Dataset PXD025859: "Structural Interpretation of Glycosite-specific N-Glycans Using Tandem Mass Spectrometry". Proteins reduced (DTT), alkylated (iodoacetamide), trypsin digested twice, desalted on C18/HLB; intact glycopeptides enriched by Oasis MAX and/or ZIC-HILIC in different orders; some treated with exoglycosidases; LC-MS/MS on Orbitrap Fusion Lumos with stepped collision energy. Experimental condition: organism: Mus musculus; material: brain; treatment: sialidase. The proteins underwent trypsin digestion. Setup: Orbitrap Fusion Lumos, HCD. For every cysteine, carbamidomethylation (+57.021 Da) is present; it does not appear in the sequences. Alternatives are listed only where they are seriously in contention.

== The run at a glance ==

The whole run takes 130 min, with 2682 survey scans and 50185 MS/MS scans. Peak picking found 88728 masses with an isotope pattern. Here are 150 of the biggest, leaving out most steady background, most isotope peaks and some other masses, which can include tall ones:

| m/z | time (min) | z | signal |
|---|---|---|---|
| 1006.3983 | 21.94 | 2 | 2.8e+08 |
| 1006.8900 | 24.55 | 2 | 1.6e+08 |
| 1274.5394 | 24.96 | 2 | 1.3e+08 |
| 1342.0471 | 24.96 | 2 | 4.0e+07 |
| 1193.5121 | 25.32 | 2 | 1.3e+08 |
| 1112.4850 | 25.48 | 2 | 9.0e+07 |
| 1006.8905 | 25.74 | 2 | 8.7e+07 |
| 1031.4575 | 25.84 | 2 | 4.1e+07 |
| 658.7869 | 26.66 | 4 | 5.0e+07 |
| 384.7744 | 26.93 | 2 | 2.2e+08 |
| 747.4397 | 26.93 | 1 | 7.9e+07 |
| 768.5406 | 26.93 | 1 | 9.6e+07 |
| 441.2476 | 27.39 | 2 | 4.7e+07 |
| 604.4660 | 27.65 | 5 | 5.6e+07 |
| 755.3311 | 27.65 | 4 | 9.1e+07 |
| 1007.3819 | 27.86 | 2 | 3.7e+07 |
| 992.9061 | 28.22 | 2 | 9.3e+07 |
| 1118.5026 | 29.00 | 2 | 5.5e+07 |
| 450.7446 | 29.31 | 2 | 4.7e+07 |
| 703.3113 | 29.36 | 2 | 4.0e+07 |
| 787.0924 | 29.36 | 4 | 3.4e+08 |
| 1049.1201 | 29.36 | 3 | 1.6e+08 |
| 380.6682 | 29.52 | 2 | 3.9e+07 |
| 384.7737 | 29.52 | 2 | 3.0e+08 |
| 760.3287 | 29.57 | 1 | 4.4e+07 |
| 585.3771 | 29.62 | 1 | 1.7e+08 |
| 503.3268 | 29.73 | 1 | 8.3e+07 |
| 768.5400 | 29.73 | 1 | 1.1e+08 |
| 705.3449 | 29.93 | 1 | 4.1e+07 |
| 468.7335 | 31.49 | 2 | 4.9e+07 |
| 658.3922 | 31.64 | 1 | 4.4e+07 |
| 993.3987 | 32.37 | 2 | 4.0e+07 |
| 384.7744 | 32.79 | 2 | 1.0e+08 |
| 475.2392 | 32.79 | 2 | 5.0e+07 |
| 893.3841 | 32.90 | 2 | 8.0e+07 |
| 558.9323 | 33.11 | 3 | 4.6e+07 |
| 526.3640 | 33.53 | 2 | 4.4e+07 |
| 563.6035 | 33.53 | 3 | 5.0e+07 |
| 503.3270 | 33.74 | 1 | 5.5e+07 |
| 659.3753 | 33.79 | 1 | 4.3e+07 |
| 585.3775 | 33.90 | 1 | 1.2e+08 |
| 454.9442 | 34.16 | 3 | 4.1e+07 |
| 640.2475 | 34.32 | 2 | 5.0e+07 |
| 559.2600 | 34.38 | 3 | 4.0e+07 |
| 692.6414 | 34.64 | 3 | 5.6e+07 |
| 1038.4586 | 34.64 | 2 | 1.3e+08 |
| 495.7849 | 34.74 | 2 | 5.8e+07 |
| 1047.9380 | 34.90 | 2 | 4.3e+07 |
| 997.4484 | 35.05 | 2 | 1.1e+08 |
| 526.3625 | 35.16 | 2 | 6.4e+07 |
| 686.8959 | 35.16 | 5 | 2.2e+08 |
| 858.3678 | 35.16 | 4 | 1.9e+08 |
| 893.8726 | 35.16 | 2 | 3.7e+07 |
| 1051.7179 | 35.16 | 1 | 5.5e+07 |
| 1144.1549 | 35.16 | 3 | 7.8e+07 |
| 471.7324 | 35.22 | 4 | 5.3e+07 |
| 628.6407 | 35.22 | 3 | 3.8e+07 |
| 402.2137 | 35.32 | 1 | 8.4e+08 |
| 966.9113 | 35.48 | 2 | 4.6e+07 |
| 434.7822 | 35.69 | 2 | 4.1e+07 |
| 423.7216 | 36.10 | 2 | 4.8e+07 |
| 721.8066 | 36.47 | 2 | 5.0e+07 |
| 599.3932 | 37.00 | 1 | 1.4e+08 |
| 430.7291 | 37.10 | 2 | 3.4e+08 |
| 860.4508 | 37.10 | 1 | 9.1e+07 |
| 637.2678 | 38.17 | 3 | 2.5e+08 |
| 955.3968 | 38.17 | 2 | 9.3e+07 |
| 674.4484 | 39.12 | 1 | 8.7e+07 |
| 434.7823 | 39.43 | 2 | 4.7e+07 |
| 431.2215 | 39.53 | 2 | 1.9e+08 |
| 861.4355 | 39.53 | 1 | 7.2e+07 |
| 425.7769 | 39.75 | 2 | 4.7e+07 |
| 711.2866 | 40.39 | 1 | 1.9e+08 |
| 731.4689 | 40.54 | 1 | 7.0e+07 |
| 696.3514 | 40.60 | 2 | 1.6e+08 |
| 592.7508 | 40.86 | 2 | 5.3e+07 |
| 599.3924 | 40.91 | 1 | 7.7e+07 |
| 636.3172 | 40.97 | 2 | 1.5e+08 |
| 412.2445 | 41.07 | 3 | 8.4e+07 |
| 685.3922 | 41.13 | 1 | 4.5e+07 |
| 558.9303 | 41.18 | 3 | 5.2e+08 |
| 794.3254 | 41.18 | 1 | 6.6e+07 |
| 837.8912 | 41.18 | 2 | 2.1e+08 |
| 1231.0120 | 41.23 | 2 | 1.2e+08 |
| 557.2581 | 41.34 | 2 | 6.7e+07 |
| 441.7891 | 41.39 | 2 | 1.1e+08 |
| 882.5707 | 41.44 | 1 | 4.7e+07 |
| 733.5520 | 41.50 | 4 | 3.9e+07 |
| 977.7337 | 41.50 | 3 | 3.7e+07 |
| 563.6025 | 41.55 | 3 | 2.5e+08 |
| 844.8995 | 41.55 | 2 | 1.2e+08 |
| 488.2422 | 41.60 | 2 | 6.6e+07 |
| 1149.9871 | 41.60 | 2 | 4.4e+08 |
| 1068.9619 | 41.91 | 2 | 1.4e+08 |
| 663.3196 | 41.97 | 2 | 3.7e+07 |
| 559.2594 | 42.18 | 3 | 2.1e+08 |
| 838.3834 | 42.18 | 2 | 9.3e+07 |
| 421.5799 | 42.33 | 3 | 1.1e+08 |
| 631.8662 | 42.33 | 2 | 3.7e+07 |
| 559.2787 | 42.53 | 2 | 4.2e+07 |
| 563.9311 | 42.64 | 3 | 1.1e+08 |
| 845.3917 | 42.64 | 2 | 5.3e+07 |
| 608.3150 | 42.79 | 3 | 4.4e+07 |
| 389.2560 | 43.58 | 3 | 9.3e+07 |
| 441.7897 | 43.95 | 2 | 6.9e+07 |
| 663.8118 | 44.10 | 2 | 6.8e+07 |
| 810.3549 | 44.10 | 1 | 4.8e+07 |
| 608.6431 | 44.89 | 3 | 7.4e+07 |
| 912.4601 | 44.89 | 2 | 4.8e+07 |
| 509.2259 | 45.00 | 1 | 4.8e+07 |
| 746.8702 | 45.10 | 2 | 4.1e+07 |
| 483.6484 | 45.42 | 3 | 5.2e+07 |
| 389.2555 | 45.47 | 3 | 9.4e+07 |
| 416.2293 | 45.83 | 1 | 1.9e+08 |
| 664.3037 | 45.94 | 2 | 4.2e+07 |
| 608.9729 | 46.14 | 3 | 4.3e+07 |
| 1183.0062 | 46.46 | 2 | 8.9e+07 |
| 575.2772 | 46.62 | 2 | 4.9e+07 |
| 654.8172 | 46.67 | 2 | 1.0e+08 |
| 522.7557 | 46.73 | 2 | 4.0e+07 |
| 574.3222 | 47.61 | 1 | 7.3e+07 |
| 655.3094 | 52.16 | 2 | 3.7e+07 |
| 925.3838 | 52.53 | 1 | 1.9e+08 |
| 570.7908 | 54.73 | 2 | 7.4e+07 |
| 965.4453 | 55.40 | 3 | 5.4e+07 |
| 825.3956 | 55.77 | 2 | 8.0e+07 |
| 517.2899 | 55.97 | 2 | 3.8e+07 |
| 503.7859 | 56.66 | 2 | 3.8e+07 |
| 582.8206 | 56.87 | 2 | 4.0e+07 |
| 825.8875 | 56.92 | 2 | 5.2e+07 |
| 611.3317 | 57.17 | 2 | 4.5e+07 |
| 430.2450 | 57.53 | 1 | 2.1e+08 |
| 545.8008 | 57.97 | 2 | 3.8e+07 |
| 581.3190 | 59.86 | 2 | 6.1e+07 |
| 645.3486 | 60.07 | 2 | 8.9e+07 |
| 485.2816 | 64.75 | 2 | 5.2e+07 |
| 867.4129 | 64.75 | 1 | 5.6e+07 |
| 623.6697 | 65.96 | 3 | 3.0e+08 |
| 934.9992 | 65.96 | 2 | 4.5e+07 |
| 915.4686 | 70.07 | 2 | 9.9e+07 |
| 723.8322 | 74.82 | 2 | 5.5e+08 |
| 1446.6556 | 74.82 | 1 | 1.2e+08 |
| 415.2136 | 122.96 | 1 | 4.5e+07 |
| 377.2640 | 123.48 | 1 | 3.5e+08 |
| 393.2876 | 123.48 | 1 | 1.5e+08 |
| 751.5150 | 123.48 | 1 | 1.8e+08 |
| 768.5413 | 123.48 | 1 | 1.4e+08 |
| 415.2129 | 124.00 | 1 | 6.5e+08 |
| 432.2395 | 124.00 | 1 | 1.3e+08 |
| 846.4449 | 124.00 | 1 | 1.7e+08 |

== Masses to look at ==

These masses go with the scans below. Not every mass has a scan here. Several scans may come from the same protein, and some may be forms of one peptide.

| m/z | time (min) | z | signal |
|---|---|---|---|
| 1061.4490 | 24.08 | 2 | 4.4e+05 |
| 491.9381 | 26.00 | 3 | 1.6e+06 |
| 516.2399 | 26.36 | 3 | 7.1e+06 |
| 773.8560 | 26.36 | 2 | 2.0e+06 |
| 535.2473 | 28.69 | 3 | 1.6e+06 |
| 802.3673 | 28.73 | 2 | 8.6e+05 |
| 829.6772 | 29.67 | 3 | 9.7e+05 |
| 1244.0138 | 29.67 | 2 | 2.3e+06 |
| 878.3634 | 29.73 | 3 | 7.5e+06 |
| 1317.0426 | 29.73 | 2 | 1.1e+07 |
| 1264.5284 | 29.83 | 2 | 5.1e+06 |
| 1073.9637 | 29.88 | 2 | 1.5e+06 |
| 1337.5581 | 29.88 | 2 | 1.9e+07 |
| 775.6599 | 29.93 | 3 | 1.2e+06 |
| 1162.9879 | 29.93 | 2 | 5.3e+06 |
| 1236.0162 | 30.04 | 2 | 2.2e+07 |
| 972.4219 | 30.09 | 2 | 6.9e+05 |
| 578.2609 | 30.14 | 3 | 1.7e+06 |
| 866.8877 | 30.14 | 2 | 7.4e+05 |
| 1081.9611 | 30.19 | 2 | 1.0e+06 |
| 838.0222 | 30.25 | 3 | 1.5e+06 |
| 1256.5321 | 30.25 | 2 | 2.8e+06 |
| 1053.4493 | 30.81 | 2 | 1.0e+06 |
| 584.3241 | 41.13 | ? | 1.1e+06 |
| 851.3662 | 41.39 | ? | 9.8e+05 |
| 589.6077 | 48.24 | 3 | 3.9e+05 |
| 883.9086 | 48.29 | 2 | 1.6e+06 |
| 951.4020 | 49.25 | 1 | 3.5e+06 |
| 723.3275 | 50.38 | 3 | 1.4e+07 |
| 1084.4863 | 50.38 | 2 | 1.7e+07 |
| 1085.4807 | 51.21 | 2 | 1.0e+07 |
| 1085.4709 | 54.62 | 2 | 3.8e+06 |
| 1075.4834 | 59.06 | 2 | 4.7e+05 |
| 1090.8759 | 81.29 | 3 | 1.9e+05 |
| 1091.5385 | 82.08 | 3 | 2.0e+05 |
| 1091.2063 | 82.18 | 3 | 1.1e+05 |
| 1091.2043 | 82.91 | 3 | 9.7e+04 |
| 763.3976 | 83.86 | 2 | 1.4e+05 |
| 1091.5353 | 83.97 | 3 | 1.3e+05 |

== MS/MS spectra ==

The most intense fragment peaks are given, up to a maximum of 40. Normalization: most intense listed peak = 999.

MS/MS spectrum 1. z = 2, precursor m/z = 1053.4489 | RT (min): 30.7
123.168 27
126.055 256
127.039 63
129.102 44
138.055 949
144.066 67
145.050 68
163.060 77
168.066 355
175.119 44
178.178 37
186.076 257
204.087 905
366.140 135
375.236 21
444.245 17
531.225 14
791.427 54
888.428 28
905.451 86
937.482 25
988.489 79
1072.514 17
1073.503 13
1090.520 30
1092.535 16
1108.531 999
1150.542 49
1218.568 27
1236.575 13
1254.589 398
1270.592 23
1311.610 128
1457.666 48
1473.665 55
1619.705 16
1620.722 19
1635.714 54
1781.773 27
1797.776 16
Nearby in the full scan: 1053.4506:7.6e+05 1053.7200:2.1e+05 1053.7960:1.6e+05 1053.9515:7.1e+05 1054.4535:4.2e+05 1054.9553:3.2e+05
Top candidate: AMDN(+1200.43)VTVR
ID confidence: 90%
From: Neurotrimin (Ntm, Q99PJ0) (or a close relative)
Identified fragments: 1108.531: Y1, 138.055: oxonium HexNAc fragment, 204.087: oxonium HexNAc, 1254.589: Y1+Fuc, 168.066: oxonium HexNAc-2H2O, 186.076: oxonium HexNAc-H2O, 366.140: oxonium HexHexNAc, 1311.610: Y2, 905.451: Y0, 144.066: oxonium HexNAc fragment, 1473.665: Y3, 1635.714: Y4, 1457.666: Y2+Fuc, 175.119: y1, 375.236: y3, 1797.776: Y5, 531.225: b5

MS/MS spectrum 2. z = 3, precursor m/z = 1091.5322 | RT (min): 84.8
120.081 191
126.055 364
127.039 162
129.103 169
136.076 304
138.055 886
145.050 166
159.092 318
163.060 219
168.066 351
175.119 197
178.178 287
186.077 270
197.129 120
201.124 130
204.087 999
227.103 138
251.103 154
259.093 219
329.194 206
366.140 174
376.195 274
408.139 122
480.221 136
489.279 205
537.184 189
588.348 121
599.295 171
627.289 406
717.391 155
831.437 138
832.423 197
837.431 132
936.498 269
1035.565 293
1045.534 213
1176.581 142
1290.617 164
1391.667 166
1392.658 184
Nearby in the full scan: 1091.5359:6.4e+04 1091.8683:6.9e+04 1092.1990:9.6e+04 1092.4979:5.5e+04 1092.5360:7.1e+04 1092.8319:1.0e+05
Top candidate: LNDHFPLVVWQ(+0.98)TGSGTQTNMNVN(+0.98)EVISNR
ID confidence: 30%
Next best: LNDHFPLVVWQTGSGTQ(+0.98)TNMNVN(+0.98)EVISNR (prob. 20%); LNDHFPLVVWQTGSGTQTNMNVN(+0.98)EVISNR as its M+1 isotope (prob. 15%); LNDHFPLVVWQ(+0.98)TGSGTQTNMN(+0.98)VNEVISNR (prob. 15%)
From: Fumarate hydratase, mitochondrial (Fh, P97807)
Identified fragments, taking the likeliest candidate: 627.289: b5, 159.092: imm W, 1035.565: b9, 376.195: y3, 936.498: b8, 1045.534: y9, 489.279: y4, 175.119: y1, 832.423: y7, 120.081: imm F, 1392.658: b25 2+, 599.295: a5, 1391.667: y12, 1290.617: y11, 717.391: y6, 1176.581: y10, 480.221: b4, 837.431: b7, 588.348: y5

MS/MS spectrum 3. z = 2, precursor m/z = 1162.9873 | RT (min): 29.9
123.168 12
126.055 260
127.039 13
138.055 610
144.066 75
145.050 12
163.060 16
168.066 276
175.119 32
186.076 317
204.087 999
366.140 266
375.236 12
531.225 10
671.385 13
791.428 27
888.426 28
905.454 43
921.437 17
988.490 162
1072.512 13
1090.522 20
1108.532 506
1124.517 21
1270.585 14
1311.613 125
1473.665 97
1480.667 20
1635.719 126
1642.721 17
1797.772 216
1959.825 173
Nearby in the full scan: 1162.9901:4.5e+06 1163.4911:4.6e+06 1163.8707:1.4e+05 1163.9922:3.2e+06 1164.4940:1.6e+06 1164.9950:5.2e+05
Top candidate: AMDN(+1419.50)VTVR
ID confidence: 90%
From: Neurotrimin (Ntm, Q99PJ0) (or a close relative)
Identified fragments: 204.087: oxonium HexNAc, 138.055: oxonium HexNAc fragment, 1108.532: Y1, 186.076: oxonium HexNAc-H2O, 168.066: oxonium HexNAc-2H2O, 366.140: oxonium HexHexNAc, 1797.772: Y5, 1635.719: Y4, 1311.613: Y2, 1473.665: Y3, 144.066: oxonium HexNAc fragment, 905.454: Y0, 175.119: y1, 375.236: y3, 531.225: b5

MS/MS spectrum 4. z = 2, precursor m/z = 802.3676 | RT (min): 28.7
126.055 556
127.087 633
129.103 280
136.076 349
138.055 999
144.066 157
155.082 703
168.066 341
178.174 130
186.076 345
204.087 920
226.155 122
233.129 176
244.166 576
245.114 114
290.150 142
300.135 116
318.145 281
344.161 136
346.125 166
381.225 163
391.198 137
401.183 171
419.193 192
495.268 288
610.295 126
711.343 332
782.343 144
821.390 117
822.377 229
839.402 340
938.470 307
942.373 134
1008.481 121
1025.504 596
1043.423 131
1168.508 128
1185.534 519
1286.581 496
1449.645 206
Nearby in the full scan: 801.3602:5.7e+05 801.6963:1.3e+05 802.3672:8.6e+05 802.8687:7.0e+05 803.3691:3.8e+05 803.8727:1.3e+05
Top candidate: GPYTCSVQTDNHPK
ID confidence: 99%
From: Neurotrimin (Ntm, Q99PJ0) (or a close relative)
Identified fragments: 155.082: b2, 127.087: a2, 1025.504: y9, 244.166: y2, 1185.534: y10, 1286.581: y11, 136.076: imm Y, 839.402: y7, 711.343: y6, 938.470: y8, 495.268: y4, 318.145: b3, 129.103: y1-H2O, 822.377: y7-NH3, 1449.645: y12, 419.193: b4, 401.183: b4-H2O, 381.225: y3, 290.150: a3, 391.198: a4, 1168.508: y10-NH3, 610.295: y5, 226.155: y2-H2O, 1008.481: y9-NH3, 821.390: y7-H2O, 300.135: b3-H2O

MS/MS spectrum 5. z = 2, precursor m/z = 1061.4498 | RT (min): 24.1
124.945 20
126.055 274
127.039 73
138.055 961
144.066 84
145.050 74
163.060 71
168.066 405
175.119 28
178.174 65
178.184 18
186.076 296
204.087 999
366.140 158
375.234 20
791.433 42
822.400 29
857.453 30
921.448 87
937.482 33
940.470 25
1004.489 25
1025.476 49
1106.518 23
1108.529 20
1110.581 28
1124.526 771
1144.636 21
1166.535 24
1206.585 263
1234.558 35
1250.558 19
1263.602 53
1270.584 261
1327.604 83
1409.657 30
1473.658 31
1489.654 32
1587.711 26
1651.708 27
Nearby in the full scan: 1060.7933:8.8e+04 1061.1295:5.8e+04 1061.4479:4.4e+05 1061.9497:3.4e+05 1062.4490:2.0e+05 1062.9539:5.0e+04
Top candidate: AM(+15.99)DNVTVR, glycosylated (about 1200 Da of glycan, composition uncertain)
ID confidence: 90%
From: Neurotrimin (Ntm, Q99PJ0) (or a close relative)
Identified fragments: 204.087: oxonium HexNAc, 138.055: oxonium HexNAc fragment, 1124.526: Y1, 168.066: oxonium HexNAc-2H2O, 186.076: oxonium HexNAc-H2O, 1270.584: Y1+Fuc, 366.140: oxonium HexHexNAc, 921.448: Y0, 144.066: oxonium HexNAc fragment, 1327.604: Y2, 1489.654: Y3, 1473.658: Y2+Fuc, 175.119: y1, 1651.708: Y4, 375.234: y3

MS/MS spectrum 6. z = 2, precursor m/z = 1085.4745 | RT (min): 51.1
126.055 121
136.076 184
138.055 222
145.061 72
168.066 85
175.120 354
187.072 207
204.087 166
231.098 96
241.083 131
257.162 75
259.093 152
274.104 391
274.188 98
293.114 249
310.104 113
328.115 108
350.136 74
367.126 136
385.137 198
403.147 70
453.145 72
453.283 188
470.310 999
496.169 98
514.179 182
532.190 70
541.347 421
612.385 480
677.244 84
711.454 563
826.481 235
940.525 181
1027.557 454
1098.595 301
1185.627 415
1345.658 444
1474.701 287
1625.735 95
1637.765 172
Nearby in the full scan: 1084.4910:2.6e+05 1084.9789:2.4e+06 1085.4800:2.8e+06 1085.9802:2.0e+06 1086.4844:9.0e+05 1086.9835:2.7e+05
Top candidate: EQ(+0.98)SGEYECSASNDVAAPVVR as its M+1 isotope
ID confidence: 90%
From: Neurotrimin (Ntm, Q99PJ0)
Identified fragments: 470.310: y4, 711.454: y7, 612.385: y6, 1027.557: y10, 1345.658: y13, 541.347: y5, 1185.627: y12, 274.104: internal-Q(+0.98)SG, 175.120: y1, 1098.595: y11, 1474.701: y14, 293.114: internal-EY, 826.481: y8, 187.072: internal-GE, 385.137: b4-H2O, 453.283: y4-NH3, 136.076: imm Y, 514.179: b5-H2O, 940.525: y9, 1637.765: y15, 259.093: b2, 241.083: b2-H2O, 328.115: b3-H2O, 274.188: y2, 231.098: a2, 677.244: b6-H2O, 257.162: y2-NH3, 350.136: internal-GEY, 145.061: internal-SG, 453.145: internal-YEC, 403.147: b4, 532.190: b5

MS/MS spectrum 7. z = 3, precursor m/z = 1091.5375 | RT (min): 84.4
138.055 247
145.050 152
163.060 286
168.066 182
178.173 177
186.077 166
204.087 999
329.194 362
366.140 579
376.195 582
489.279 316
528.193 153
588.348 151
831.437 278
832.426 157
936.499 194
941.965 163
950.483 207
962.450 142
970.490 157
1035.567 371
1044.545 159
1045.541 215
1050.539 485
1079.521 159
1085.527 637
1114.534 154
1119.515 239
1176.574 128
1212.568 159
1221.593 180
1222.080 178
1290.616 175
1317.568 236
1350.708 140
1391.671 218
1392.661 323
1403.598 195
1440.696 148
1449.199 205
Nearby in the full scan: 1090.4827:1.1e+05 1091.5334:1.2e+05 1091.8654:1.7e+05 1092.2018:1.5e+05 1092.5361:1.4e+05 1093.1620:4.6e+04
Top candidate: LNDHFPLVVWQTGSGTQTNMN(+0.98)VNEVISNR as its M+1 isotope
ID confidence: 30%
Next best: LNDHFPLVVWQ(+0.98)TGSGTQTNMN(+0.98)VNEVISNR (prob. 30%); LNDHFPLVVWQ(+0.98)TGSGTQTNMNVN(+0.98)EVISNR (prob. 10%); LNDHFPLVVWQTGSGTQ(+0.98)TNMN(+0.98)VNEVISNR (prob. 10%)
From: Fumarate hydratase, mitochondrial (Fh, P97807)
Identified fragments, taking the likeliest candidate: 1085.527: parent-NH3 3+, 376.195: y3, 1035.567: b9, 489.279: y4, 831.437: y7, 1391.671: y12, 1045.541: y9, 936.499: b8, 1290.616: y11, 1212.568: b22-NH3 2+, 588.348: y5, 1176.574: y10

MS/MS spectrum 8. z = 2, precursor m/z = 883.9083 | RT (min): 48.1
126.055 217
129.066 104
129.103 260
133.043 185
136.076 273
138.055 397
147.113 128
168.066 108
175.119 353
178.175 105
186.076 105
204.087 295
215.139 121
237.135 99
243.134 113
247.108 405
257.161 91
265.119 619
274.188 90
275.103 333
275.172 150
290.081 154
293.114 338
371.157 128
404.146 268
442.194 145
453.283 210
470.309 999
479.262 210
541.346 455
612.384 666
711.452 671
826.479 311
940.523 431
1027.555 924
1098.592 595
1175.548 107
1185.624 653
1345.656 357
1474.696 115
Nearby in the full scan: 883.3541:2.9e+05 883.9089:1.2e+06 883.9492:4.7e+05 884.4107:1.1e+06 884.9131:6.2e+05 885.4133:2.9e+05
Top candidate: EYECSASNDVAAPVVR
ID confidence: 99%
From: Neurotrimin (Ntm, Q99PJ0)
Identified fragments: 470.309: y4, 1027.555: y10, 711.452: y7, 612.384: y6, 1185.624: y12, 265.119: a2, 1098.592: y11, 541.346: y5, 940.523: y9, 1345.656: y13, 175.119: y1, 293.114: b2, 275.103: b2-H2O, 826.479: y8, 136.076: imm Y, 404.146: b3-H2O, 453.283: y4-NH3, 133.043: imm C(cam), 290.081: internal-EC, 1474.696: y14, 257.161: y2-NH3, 274.188: y2

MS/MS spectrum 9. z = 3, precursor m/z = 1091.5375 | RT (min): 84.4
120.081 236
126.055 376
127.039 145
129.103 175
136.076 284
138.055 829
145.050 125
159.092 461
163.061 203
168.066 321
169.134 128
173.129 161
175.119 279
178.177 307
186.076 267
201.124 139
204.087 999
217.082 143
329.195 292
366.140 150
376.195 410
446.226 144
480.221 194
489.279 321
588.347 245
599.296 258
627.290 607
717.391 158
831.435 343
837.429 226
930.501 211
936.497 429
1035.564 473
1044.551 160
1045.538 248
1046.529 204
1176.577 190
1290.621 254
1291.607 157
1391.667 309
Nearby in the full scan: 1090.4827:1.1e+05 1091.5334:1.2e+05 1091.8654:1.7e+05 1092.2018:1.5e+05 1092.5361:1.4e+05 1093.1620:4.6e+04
Top candidate: LNDHFPLVVWQTGSGTQTNMN(+0.98)VNEVISNR as its M+1 isotope
ID confidence: 90%
From: Fumarate hydratase, mitochondrial (Fh, P97807)
Identified fragments: 627.290: b5, 1035.564: b9, 159.092: imm W, 936.497: b8, 376.195: y3, 831.435: y7, 489.279: y4, 1391.667: y12, 175.119: y1, 599.296: a5, 1290.621: y11, 1045.538: y9, 588.347: y5, 120.081: imm F, 837.429: b7, 930.501: y8, 480.221: b4, 1176.577: y10, 173.129: internal-IS-CO, 717.391: y6, 201.124: internal-IS

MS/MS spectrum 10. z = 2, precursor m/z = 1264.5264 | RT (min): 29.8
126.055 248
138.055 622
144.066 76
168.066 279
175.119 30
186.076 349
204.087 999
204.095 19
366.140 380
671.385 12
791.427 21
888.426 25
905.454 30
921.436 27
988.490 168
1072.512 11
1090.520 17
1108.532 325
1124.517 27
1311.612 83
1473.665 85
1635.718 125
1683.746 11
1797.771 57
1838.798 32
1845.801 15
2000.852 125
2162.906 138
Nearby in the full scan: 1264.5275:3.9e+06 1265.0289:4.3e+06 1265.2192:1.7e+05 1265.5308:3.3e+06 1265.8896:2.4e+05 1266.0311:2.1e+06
Top candidate: none found

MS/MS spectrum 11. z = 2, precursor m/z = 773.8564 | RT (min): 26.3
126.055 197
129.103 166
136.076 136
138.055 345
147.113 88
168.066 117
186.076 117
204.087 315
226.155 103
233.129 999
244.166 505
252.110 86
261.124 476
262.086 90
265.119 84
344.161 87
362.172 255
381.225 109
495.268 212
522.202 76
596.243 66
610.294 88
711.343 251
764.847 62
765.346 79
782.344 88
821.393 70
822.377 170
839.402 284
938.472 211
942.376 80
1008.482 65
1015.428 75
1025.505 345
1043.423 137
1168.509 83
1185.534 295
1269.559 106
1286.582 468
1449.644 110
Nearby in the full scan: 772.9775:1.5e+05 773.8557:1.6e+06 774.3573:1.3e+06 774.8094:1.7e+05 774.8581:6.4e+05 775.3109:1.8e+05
Against scan 4, the neutral mass is about 57.02 Da lighter. Recurring here: that scan's y5, y6, y7, y8, y9, y10, y11 and y12. Moved by the same mass: scan 4's b3 to 261.124 (b2 here), b4 to 362.172 (b3 here).
Top candidate: PYTCSVQTDNHPK
ID confidence: 99%
From: Neurotrimin (Ntm, Q99PJ0) (or a close relative)
Identified fragments: 233.129: a2, 244.166: y2, 261.124: b2, 1286.582: y11, 1025.505: y9, 1185.534: y10, 839.402: y7, 362.172: b3, 711.343: y6, 495.268: y4, 938.472: y8, 822.377: y7-NH3, 129.103: y1-H2O, 136.076: imm Y, 1449.644: y12, 381.225: y3, 1269.559: y11-NH3, 226.155: y2-H2O, 262.086: internal-TC, 610.294: y5, 147.113: y1, 344.161: b3-H2O, 252.110: internal-NH, 265.119: internal-YT, 1168.509: y10-NH3, 765.346: parent-NH3 2+, 522.202: b4, 821.393: y7-H2O, 1008.482: y9-NH3, 764.847: parent-H2O 2+

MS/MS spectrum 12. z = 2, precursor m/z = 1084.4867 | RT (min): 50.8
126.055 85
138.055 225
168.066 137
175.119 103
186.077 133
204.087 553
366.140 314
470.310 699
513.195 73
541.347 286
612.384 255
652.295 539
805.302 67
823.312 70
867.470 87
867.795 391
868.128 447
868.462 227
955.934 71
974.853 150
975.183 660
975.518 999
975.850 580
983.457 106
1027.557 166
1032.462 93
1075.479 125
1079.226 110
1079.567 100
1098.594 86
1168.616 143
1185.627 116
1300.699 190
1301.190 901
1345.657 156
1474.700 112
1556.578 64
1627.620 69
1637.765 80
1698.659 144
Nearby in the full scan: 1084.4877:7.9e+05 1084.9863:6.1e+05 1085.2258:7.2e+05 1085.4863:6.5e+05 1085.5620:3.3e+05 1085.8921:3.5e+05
Against scan 8, the neutral mass is about 401.16 Da heavier. Shared peaks include that scan's y4, y5, y6, y10, y11, y12, y13 and y14.
Top candidate: EQSGEYECSASNDVAAPVVR
ID confidence: 99%
From: Neurotrimin (Ntm, Q99PJ0)
Identified fragments: 470.310: y4, 541.347: y5, 612.384: y6, 1027.557: y10, 1345.657: y13, 1698.659: b16, 1075.479: parent-H2O 2+, 1185.627: y12, 1474.700: y14, 175.119: y1, 1098.594: y11, 1637.765: y15, 513.195: b5-H2O, 955.934: y18 2+, 823.312: b7, 1627.620: b15, 805.302: b7-H2O, 1556.578: b14

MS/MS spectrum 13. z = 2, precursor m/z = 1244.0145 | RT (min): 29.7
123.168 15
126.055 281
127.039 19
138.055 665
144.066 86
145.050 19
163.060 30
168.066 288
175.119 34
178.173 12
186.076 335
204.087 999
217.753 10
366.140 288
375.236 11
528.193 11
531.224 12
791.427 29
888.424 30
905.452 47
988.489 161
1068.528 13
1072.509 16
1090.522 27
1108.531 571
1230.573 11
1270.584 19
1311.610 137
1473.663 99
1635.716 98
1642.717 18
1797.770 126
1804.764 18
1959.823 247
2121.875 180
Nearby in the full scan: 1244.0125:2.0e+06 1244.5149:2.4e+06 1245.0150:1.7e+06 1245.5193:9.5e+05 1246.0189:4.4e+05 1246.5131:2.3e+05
Top candidate: AMDN(+1581.56)VTVR
ID confidence: 90%
From: Neurotrimin (Ntm, Q99PJ0) (or a close relative)
Identified fragments: 204.087: oxonium HexNAc, 138.055: oxonium HexNAc fragment, 1108.531: Y1, 186.076: oxonium HexNAc-H2O, 366.140: oxonium HexHexNAc, 168.066: oxonium HexNAc-2H2O, 1311.610: Y2, 1797.770: Y5, 1473.663: Y3, 1635.716: Y4, 144.066: oxonium HexNAc fragment, 905.452: Y0, 175.119: y1, 531.224: b5, 375.236: y3, 528.193: oxonium Hex2HexNAc

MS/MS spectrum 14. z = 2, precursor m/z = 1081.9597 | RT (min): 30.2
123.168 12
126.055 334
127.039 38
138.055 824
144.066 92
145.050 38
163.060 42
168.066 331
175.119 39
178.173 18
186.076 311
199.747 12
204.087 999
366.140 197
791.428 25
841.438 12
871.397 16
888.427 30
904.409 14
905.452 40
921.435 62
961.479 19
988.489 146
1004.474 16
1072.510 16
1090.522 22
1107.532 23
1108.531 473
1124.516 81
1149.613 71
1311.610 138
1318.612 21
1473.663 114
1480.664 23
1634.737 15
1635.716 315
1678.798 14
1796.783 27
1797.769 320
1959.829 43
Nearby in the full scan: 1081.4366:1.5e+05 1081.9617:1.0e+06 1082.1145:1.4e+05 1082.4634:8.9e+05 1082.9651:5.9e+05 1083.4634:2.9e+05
Top candidate: unidentified

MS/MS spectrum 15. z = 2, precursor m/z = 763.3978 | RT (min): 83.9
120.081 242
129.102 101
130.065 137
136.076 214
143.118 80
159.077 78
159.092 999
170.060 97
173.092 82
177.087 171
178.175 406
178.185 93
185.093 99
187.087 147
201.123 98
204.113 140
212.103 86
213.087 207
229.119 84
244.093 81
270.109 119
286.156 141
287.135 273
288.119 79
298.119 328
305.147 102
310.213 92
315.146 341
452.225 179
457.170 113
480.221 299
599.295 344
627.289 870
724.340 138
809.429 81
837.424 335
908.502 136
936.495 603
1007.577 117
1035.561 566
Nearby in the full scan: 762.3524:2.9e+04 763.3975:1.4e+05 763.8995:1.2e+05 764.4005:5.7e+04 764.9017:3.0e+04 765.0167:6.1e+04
Top candidate: LNDHFPLVVWQTG
ID confidence: 99%
From: Fumarate hydratase, mitochondrial (Fh, P97807)
Identified fragments: 159.092: imm W, 627.289: b5, 936.495: b8, 1035.561: b9, 599.295: a5, 315.146: internal-WQ, 837.424: b7, 480.221: b4, 287.135: y3-H2O, 120.081: imm F, 452.225: a4, 177.087: y2, 286.156: internal-VW, 724.340: b6, 908.502: a8, 305.147: y3, 310.213: internal-PLV, 809.429: a7, 288.119: y3-NH3, 159.077: y2-H2O

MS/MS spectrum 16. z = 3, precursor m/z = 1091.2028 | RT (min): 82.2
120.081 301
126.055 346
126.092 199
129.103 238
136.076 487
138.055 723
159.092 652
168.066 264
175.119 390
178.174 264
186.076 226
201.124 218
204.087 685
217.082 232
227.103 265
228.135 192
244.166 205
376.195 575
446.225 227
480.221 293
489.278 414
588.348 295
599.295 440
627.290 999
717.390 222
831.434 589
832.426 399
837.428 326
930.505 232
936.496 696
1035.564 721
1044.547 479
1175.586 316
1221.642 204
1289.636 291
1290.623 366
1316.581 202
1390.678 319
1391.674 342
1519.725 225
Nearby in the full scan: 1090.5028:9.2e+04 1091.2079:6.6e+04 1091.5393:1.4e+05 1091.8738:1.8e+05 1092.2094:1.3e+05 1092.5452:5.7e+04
Against scan 15, the neutral mass is about 1745.81 Da heavier. Recurring here: scan 15's b4, b5, b7, b8 and b9.
Top candidate: LNDHFPLVVWQTGSGTQ(+0.98)TNMNVNEVISNR
ID confidence: 75%
Next best: LNDHFPLVVWQTGSGTQTN(+0.98)MNVNEVISNR (prob. 15%); LNDHFPLVVWQ(+0.98)TGSGTQTNMNVNEVISNR (prob. 10%)
The site of the modification is ambiguous.
From: Fumarate hydratase, mitochondrial (Fh, P97807)
Identified fragments, taking the likeliest candidate: 627.290: b5, 1035.564: b9, 936.496: b8, 159.092: imm W, 831.434: y7, 376.195: y3, 1044.547: y9, 599.295: a5, 489.278: y4, 175.119: y1, 1391.674: y12 isotope, 837.428: b7, 1390.678: y12, 1175.586: y10, 120.081: imm F, 588.348: y5, 480.221: b4, 1289.636: y11, 930.505: y8, 1519.725: y13, 717.390: y6, 201.124: internal-IS, 1221.642: b10, 228.135: b2

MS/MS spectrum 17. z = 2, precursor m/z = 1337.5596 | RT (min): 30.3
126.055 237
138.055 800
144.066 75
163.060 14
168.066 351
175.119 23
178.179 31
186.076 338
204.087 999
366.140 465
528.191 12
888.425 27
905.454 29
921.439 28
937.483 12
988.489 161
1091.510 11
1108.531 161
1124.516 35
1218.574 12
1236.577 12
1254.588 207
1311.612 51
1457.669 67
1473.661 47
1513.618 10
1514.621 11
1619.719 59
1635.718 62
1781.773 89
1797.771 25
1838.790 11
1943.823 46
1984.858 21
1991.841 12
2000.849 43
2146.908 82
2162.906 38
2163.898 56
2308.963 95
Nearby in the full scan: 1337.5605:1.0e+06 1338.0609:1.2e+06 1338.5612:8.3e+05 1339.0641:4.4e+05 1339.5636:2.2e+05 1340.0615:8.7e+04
Top candidate: unassigned

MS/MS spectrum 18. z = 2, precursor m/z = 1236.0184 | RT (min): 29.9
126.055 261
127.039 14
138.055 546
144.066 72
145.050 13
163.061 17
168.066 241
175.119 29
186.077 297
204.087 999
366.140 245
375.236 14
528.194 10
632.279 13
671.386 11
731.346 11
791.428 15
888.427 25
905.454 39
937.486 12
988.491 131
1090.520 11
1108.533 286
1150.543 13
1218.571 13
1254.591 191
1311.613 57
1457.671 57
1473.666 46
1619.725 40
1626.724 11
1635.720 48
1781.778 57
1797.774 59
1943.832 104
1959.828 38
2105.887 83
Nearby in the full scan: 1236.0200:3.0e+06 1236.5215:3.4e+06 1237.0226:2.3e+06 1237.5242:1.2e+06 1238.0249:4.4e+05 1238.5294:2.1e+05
Top candidate: AMDNVTVR carrying about 1566 Da of N-glycan of unsettled composition
ID confidence: 90%
From: Neurotrimin (Ntm, Q99PJ0) (or a close relative)
Identified fragments: 204.087: oxonium HexNAc, 138.055: oxonium HexNAc fragment, 186.077: oxonium HexNAc-H2O, 1108.533: Y1, 366.140: oxonium HexHexNAc, 168.066: oxonium HexNAc-2H2O, 1254.591: Y1+Fuc, 144.066: oxonium HexNAc fragment, 1797.774: Y5, 1311.613: Y2, 1457.671: Y2+Fuc, 1635.720: Y4, 1473.666: Y3, 905.454: Y0, 175.119: y1, 375.236: y3, 632.279: b6, 731.346: b7, 528.194: oxonium Hex2HexNAc

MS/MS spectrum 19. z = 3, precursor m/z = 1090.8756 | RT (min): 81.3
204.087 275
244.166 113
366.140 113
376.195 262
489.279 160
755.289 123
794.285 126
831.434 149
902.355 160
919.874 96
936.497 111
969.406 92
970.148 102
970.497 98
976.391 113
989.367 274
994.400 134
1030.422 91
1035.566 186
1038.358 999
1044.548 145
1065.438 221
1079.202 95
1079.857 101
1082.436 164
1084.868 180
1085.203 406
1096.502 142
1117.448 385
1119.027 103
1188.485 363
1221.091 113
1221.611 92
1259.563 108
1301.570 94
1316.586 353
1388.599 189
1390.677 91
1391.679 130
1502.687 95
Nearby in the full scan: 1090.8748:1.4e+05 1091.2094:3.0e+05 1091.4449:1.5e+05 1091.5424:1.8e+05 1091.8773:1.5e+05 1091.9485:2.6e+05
Top candidate: LNDHFPLVVWQTGSGTQTNMNVNEVISNR
ID confidence: 90%
From: Fumarate hydratase, mitochondrial (Fh, P97807)
Identified fragments: 1085.203: parent-NH3 3+, 376.195: y3, 1035.566: b9, 1084.868: parent-H2O 3+, 489.279: y4, 831.434: y7, 1044.548: y9, 1391.679: b25 2+, 936.497: b8, 1390.677: y12

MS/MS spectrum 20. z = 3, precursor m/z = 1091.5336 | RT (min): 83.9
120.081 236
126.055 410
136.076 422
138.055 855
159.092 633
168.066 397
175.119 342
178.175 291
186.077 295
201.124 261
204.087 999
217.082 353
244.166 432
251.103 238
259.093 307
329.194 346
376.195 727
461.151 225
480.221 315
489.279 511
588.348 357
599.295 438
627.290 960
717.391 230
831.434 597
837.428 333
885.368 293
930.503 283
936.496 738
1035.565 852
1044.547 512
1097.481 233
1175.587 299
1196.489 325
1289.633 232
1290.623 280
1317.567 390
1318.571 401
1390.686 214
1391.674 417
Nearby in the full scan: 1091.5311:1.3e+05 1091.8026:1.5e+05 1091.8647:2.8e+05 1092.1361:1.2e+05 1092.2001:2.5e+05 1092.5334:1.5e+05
Top candidate: LNDHFPLVVWQ(+0.98)TGSGTQ(+0.98)TNMNVNEVISNR
ID confidence: 35%
Next best: LNDHFPLVVWQTGSGTQTN(+0.98)MNVNEVISNR as its M+1 isotope (prob. 25%); LNDHFPLVVWQ(+0.98)TGSGTQTN(+0.98)MNVNEVISNR (prob. 15%); LNDHFPLVVWQTGSGTQ(+0.98)TNMNVNEVISNR as its M+1 isotope (prob. 10%)
From: Fumarate hydratase, mitochondrial (Fh, P97807)
Identified fragments, taking the likeliest candidate: 627.290: b5, 1035.565: b9, 936.496: b8, 376.195: y3, 159.092: imm W, 831.434: y7, 1044.547: y9, 489.279: y4, 599.295: a5, 588.348: y5, 175.119: y1, 837.428: b7, 480.221: b4, 1175.587: y10, 930.503: y8, 201.124: internal-IS, 120.081: imm F, 1289.633: y11, 717.391: y6, 1390.686: y12

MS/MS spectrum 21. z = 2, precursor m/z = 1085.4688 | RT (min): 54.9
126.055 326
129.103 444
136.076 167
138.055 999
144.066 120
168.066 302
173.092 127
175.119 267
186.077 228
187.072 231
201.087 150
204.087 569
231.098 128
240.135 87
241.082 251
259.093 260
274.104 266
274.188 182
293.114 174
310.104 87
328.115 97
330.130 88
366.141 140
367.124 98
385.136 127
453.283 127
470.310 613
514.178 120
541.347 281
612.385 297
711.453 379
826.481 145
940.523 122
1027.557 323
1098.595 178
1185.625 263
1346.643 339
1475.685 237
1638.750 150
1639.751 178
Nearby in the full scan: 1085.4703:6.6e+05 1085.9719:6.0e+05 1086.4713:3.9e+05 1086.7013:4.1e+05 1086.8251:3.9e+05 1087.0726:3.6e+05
Top candidate: EQ(+0.98)SGEYECSASNDVAAPVVR as its M+1 isotope
ID confidence: 55%
Next best: EQ(+0.98)SGEYECSASN(+0.98)DVAAPVVR (prob. 35%)
Deamidation and a 13C precursor both add about 1 Da.
From: Neurotrimin (Ntm, Q99PJ0)
Identified fragments, taking the likeliest candidate: 470.310: y4, 711.453: y7, 1027.557: y10, 612.385: y6, 541.347: y5, 175.119: y1, 274.104: internal-Q(+0.98)SG, 1185.625: y12, 259.093: b2, 241.082: b2-H2O, 187.072: internal-GE, 274.188: y2, 1098.595: y11, 293.114: internal-EY, 136.076: imm Y, 826.481: y8, 231.098: a2, 385.136: b4-H2O, 453.283: y4-NH3, 940.523: y9, 514.178: b5-H2O, 328.115: b3-H2O, 240.135: internal-AAP

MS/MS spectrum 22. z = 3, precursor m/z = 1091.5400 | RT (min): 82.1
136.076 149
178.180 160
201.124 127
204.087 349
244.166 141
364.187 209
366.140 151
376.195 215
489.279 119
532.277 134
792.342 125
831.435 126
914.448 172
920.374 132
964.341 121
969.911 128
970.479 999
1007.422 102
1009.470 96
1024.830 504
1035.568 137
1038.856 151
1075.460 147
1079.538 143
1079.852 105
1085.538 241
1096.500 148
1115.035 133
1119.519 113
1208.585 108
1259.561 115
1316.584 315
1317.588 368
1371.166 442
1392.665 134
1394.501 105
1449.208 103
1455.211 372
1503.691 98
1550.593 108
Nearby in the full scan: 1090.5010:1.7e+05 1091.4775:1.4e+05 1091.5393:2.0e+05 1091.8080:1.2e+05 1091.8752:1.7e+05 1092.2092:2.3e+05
Top candidate: LNDHFPLVVWQTGSGTQ(+0.98)TNMNVNEVISNR as its M+1 isotope
ID confidence: 15%
Next best: LNDHFPLVVWQ(+0.98)TGSGTQTNMNVNEVISNR as its M+1 isotope (prob. 10%)
From: Fumarate hydratase, mitochondrial (Fh, P97807), if the peptide is right
Identified fragments, taking the likeliest candidate: 1085.538: parent-NH3 3+, 376.195: y3, 1035.568: b9, 831.435: y7, 489.279: y4

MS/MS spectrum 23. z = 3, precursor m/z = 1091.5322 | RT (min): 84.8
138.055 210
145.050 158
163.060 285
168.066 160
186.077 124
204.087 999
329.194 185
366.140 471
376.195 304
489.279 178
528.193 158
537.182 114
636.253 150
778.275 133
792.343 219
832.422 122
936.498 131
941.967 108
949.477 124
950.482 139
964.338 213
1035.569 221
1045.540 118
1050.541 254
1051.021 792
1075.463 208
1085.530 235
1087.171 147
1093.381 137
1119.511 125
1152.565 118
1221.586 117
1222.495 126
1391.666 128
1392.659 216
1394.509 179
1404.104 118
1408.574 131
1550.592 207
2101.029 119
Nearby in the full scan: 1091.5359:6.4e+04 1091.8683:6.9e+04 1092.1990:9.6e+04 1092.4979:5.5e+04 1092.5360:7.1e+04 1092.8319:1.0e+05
Top candidate: LNDHFPLVVWQTGSGTQ(+0.98)TNMNVN(+0.98)EVISNR
ID confidence: 40%
Next best: LNDHFPLVVWQ(+0.98)TGSGTQTNMNVN(+0.98)EVISNR (prob. 30%); LNDHFPLVVWQTGSGTQTN(+0.98)MNVN(+0.98)EVISNR (prob. 5%)
The site of the modification is ambiguous.
From: Fumarate hydratase, mitochondrial (Fh, P97807), if the peptide is right
Identified fragments, taking the likeliest candidate: 376.195: y3, 1085.530: parent-H2O 3+, 1035.569: b9, 1392.659: b25 2+, 489.279: y4, 936.498: b8, 1391.666: y12, 1119.511: y20 2+, 832.422: y7, 1045.540: y9

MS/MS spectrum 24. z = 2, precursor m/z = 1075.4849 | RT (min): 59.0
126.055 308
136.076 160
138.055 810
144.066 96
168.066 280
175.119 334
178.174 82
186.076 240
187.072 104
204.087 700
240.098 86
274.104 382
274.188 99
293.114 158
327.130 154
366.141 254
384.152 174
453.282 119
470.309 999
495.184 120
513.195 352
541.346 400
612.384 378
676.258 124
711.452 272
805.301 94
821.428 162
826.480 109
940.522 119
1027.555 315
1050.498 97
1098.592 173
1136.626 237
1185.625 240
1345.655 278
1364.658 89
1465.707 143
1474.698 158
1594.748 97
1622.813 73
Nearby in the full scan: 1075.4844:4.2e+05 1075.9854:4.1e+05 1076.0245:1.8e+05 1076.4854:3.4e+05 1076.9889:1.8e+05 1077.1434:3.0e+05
Compared with scan 12, the neutral mass is about 18.00 Da lighter. Shared peaks include that scan's y4, y5, y6, y10, y11, y12, y13 and y14. Shifted by that mass: that scan's b7 to 805.301.
Top candidate: EQS(-18.01)GEYECSASNDVAAPVVR
ID confidence: 50%
Next best: E(-18.01)QSGEYECSASNDVAAPVVR (prob. 30%); EQSGE(-18.01)YECSASNDVAAPVVR (prob. 5%)
The site of the modification is ambiguous.
From: Neurotrimin (Ntm, Q99PJ0)
Identified fragments, taking the likeliest candidate: 470.309: y4, 541.346: y5, 612.384: y6, 513.195: b5, 175.119: y1, 1027.555: y10, 1345.655: y13, 711.452: y7, 366.141: b4-H2O, 1185.625: y12, 384.152: b4, 1098.592: y11, 136.076: imm Y, 293.114: internal-EY, 1474.698: y14, 327.130: b3, 676.258: b6, 495.184: b5-H2O, 940.522: y9, 453.282: y4-NH3, 826.480: y8, 187.072: internal-GE, 274.188: y2, 805.301: b7, 240.098: b2-H2O

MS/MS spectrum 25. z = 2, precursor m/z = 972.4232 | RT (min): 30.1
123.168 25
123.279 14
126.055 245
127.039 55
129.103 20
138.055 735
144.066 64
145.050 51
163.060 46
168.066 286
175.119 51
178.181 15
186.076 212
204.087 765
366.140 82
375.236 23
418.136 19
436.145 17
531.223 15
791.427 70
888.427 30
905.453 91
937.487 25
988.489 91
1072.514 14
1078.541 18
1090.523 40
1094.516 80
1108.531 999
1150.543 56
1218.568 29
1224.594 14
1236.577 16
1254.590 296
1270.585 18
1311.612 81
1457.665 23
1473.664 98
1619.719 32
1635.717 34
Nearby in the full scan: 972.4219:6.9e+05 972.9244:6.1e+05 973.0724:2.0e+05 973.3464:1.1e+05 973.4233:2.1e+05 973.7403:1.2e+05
Top candidate: AMDN(+1038.38)VTVR
ID confidence: 90%
From: Neurotrimin (Ntm, Q99PJ0) (or a close relative)
Identified fragments: 1108.531: Y1, 204.087: oxonium HexNAc, 138.055: oxonium HexNAc fragment, 1254.590: Y1+Fuc, 168.066: oxonium HexNAc-2H2O, 186.076: oxonium HexNAc-H2O, 1473.664: Y3, 905.453: Y0, 366.140: oxonium HexHexNAc, 1311.612: Y2, 144.066: oxonium HexNAc fragment, 175.119: y1, 1635.717: Y4, 375.236: y3, 1457.665: Y2+Fuc, 531.223: b5

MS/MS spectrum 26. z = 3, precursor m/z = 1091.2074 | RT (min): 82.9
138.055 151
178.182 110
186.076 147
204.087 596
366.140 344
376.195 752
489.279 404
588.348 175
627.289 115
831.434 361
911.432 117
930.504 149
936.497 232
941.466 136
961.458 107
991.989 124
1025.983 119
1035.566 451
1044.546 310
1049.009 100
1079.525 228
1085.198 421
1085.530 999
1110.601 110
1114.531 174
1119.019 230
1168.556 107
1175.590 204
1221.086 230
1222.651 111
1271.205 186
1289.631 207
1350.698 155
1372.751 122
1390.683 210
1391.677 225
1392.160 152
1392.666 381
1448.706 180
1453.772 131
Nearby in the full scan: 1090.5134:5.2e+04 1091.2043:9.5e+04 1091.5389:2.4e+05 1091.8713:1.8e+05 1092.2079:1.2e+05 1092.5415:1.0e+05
Compared with scan 19, this peptide measures about 1.00 Da heavier. Shared peaks include scan 19's b8, b9, y3, y4, y7, y9 and y12. Shifted by that mass, divided by the ion's charge: scan 19's b25 2+ to 1392.160.
Top candidate: LNDHFPLVVWQ(+0.98)TGSGTQTNMNVNEVISNR
ID confidence: 90%
From: Fumarate hydratase, mitochondrial (Fh, P97807)
Identified fragments: 1085.530: parent-NH3 3+, 376.195: y3, 1035.566: b9, 1085.198: parent-H2O 3+, 489.279: y4, 1392.666: b25 2+ isotope, 831.434: y7, 1044.546: y9, 936.497: b8, 1119.019: y20 2+, 1221.086: b22 2+, 1391.677: y12 isotope, 1390.683: y12, 1289.631: y11, 1175.590: y10, 1448.706: b26 2+, 588.348: y5, 1114.531: b20 2+, 1350.698: b11, 1392.160: b25 2+, 930.504: y8, 941.466: b17 2+, 991.989: b18 2+, 1025.983: y19 2+, 627.289: b5, 961.458: y18 2+, 1168.556: y21 2+, 1049.009: b19 2+

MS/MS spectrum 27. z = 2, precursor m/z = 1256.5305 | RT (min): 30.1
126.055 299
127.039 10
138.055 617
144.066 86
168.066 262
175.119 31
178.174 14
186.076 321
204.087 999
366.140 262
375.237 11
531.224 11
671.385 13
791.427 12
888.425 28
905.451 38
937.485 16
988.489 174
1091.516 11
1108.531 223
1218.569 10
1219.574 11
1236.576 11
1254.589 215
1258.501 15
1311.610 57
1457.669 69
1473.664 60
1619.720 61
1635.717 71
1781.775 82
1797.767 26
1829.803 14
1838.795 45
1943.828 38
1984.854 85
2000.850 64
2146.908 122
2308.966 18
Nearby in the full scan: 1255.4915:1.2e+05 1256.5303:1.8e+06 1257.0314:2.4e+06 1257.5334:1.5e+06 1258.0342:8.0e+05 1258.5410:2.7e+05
Top candidate: AMDN(+1606.59)VTVR
ID confidence: 90%
From: Neurotrimin (Ntm, Q99PJ0) (or a close relative)
Identified fragments: 204.087: oxonium HexNAc, 138.055: oxonium HexNAc fragment, 186.076: oxonium HexNAc-H2O, 168.066: oxonium HexNAc-2H2O, 366.140: oxonium HexHexNAc, 1108.531: Y1, 1254.589: Y1+Fuc, 144.066: oxonium HexNAc fragment, 1635.717: Y4, 1457.669: Y2+Fuc, 1473.664: Y3, 1311.610: Y2, 905.451: Y0, 175.119: y1, 1797.767: Y5, 375.237: y3, 531.224: b5

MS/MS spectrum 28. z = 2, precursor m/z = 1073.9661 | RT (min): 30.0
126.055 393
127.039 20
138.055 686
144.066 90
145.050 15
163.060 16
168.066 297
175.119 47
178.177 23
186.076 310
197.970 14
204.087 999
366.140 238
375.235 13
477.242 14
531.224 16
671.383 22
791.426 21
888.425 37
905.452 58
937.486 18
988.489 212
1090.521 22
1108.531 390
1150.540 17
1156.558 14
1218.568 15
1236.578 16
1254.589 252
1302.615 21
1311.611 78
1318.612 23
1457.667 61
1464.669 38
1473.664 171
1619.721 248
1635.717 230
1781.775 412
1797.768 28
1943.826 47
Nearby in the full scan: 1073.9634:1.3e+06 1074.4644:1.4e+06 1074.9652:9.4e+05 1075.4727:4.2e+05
Top candidate: AMDNVTVR plus an N-glycan near 1241 Da; its composition is open
ID confidence: 90%
From: Neurotrimin (Ntm, Q99PJ0) (or a close relative)
Identified fragments: 204.087: oxonium HexNAc, 138.055: oxonium HexNAc fragment, 1108.531: Y1, 186.076: oxonium HexNAc-H2O, 168.066: oxonium HexNAc-2H2O, 1254.589: Y1+Fuc, 366.140: oxonium HexHexNAc, 1635.717: Y4, 1473.664: Y3, 144.066: oxonium HexNAc fragment, 1311.611: Y2, 1457.667: Y2+Fuc, 905.452: Y0, 175.119: y1, 1797.768: Y5, 531.224: b5, 375.235: y3

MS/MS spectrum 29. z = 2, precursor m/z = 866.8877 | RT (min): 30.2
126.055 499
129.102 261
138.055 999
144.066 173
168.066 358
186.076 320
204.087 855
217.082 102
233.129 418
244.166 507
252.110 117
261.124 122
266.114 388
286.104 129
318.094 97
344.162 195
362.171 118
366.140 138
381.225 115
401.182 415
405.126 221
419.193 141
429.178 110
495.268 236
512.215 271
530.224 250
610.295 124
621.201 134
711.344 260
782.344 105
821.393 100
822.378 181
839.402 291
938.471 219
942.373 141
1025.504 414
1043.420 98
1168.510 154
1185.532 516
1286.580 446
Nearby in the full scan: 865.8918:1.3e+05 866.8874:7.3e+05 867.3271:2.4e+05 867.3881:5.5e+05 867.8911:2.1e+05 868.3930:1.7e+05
Compared with scan 4, this peptide measures about 129.04 Da heavier. Recurring here: that scan's y4, y5, y6, y7, y8, y9, y10 and y11.
Top candidate: EGPYTCSVQTDNHPK
ID confidence: 99%
From: Neurotrimin (Ntm, Q99PJ0) (or a close relative)
Identified fragments: 1185.532: y10, 244.166: y2, 1286.580: y11, 233.129: internal-PY-CO, 1025.504: y9, 266.114: b3-H2O, 839.402: y7, 129.102: y1-H2O, 711.344: y6, 530.224: b5-H2O, 495.268: y4, 938.471: y8, 344.162: internal-PYT-H2O, 822.378: y7-NH3, 1168.510: y10-NH3, 419.193: internal-GPYT, 610.295: y5, 261.124: internal-PY, 362.171: internal-PYT, 252.110: internal-NH, 381.225: y3, 429.178: b4-H2O, 217.082: internal-TD, 821.393: y7-H2O

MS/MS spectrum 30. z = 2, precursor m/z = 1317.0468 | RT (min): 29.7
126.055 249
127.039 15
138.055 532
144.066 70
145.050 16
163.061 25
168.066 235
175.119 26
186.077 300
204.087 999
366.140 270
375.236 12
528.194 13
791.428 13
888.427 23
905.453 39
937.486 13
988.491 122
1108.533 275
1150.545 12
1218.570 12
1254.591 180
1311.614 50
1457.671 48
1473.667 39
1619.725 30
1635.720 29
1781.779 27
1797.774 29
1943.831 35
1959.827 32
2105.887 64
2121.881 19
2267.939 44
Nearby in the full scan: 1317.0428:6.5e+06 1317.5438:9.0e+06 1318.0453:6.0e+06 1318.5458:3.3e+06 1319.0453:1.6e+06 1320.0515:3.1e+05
Top candidate: AMDNVTVR plus an N-glycan near 1728 Da; its composition is open
ID confidence: 90%
From: Neurotrimin (Ntm, Q99PJ0) (or a close relative)
Identified fragments: 204.087: oxonium HexNAc, 138.055: oxonium HexNAc fragment, 186.077: oxonium HexNAc-H2O, 1108.533: Y1, 366.140: oxonium HexHexNAc, 168.066: oxonium HexNAc-2H2O, 1254.591: Y1+Fuc, 144.066: oxonium HexNAc fragment, 1311.614: Y2, 1457.671: Y2+Fuc, 905.453: Y0, 1473.667: Y3, 1635.720: Y4, 1797.774: Y5, 175.119: y1, 528.194: oxonium Hex2HexNAc, 375.236: y3

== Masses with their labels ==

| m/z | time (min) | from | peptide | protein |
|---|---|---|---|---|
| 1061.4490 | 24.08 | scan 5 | AM(+15.99)DNVTVR, glycosylated (about 1200 Da of glycan, composition uncertain) | Ntm (or a close relative) |
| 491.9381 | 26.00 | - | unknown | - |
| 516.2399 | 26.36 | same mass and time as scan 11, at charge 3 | PYTCSVQTDNHPK | Ntm (or a close relative) |
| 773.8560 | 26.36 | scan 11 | PYTCSVQTDNHPK | Ntm (or a close relative) |
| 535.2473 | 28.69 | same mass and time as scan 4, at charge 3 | GPYTCSVQTDNHPK | Ntm (or a close relative) |
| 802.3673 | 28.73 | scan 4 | GPYTCSVQTDNHPK | Ntm (or a close relative) |
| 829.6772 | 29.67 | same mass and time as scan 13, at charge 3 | AMDN(+1581.56)VTVR | Ntm (or a close relative) |
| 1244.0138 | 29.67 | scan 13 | AMDN(+1581.56)VTVR | Ntm (or a close relative) |
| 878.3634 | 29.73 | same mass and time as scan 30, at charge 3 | AMDNVTVR with an N-glycan of about 1728 Da, composition not settled | Ntm (or a close relative) |
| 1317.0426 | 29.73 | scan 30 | AMDNVTVR plus an N-glycan near 1728 Da; its composition is open | Ntm (or a close relative) |
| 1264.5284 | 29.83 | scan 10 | unknown | - |
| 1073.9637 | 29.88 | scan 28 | AMDNVTVR carrying about 1241 Da of N-glycan of unsettled composition | Ntm (or a close relative) |
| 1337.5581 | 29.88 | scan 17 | unknown | - |
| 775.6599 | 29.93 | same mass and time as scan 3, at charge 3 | AMDN(+1419.50)VTVR | Ntm (or a close relative) |
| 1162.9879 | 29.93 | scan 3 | AMDN(+1419.50)VTVR | Ntm (or a close relative) |
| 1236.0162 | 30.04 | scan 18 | AMDNVTVR with an N-glycan of about 1566 Da, composition not settled | Ntm (or a close relative) |
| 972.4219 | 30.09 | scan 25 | AMDN(+1038.38)VTVR | Ntm (or a close relative) |
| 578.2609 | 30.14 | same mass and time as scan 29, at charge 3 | EGPYTCSVQTDNHPK | Ntm (or a close relative) |
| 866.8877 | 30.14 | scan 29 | EGPYTCSVQTDNHPK | Ntm (or a close relative) |
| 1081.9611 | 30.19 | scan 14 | unknown | - |
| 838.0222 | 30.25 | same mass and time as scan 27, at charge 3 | AMDN(+1606.59)VTVR | Ntm (or a close relative) |
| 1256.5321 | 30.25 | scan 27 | AMDN(+1606.59)VTVR | Ntm (or a close relative) |
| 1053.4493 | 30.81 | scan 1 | AMDN(+1200.43)VTVR | Ntm (or a close relative) |
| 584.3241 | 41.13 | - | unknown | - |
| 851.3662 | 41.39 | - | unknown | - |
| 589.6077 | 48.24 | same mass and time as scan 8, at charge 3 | EYECSASNDVAAPVVR | Ntm |
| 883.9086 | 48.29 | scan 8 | EYECSASNDVAAPVVR | Ntm |
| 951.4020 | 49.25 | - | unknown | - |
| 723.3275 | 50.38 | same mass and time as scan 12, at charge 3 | EQSGEYECSASNDVAAPVVR | Ntm |
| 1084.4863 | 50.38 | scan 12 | EQSGEYECSASNDVAAPVVR | Ntm |
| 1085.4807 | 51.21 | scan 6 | EQ(+0.98)SGEYECSASNDVAAPVVR as its M+1 isotope | Ntm |
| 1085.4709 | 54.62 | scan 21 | EQ(+0.98)SGEYECSASNDVAAPVVR as its M+1 isotope (uncertain) | Ntm |
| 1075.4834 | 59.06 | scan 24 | EQS(-18.01)GEYECSASNDVAAPVVR (site uncertain) | Ntm |
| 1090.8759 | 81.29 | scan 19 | LNDHFPLVVWQTGSGTQTNMNVNEVISNR | Fh |
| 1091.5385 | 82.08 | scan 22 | LNDHFPLVVWQTGSGTQ(+0.98)TNMNVNEVISNR as its M+1 isotope (only a guess) | Fh, if the peptide is right |
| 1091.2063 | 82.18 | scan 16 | LNDHFPLVVWQTGSGTQ(+0.98)TNMNVNEVISNR (site uncertain) | Fh |
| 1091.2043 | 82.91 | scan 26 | LNDHFPLVVWQ(+0.98)TGSGTQTNMNVNEVISNR | Fh |
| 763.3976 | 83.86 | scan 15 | LNDHFPLVVWQTG | Fh |
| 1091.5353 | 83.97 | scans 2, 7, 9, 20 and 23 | LNDHFPLVVWQTGSGTQTNMN(+0.98)VNEVISNR as its M+1 isotope | Fh |

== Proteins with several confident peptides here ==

- Scans 1, 3, 4, 5, 6, 8, 11, 12, 13, 18, 21, 24, 25, 27, 28, 29 and 30: 6 peptides of Neurotrimin (Ntm, Q99PJ0). These scans cover residues 41-48, 110-124 and 194-213 of its 344 residues. 4 of the peptides could also come from a close relative.
- Scans 2, 7, 9, 15, 16, 19, 20 and 26: 2 peptides of Fumarate hydratase, mitochondrial (Fh, P97807). These scans cover residues 129-157 of its 507 residues. Scans 22 and 23 may belong here too.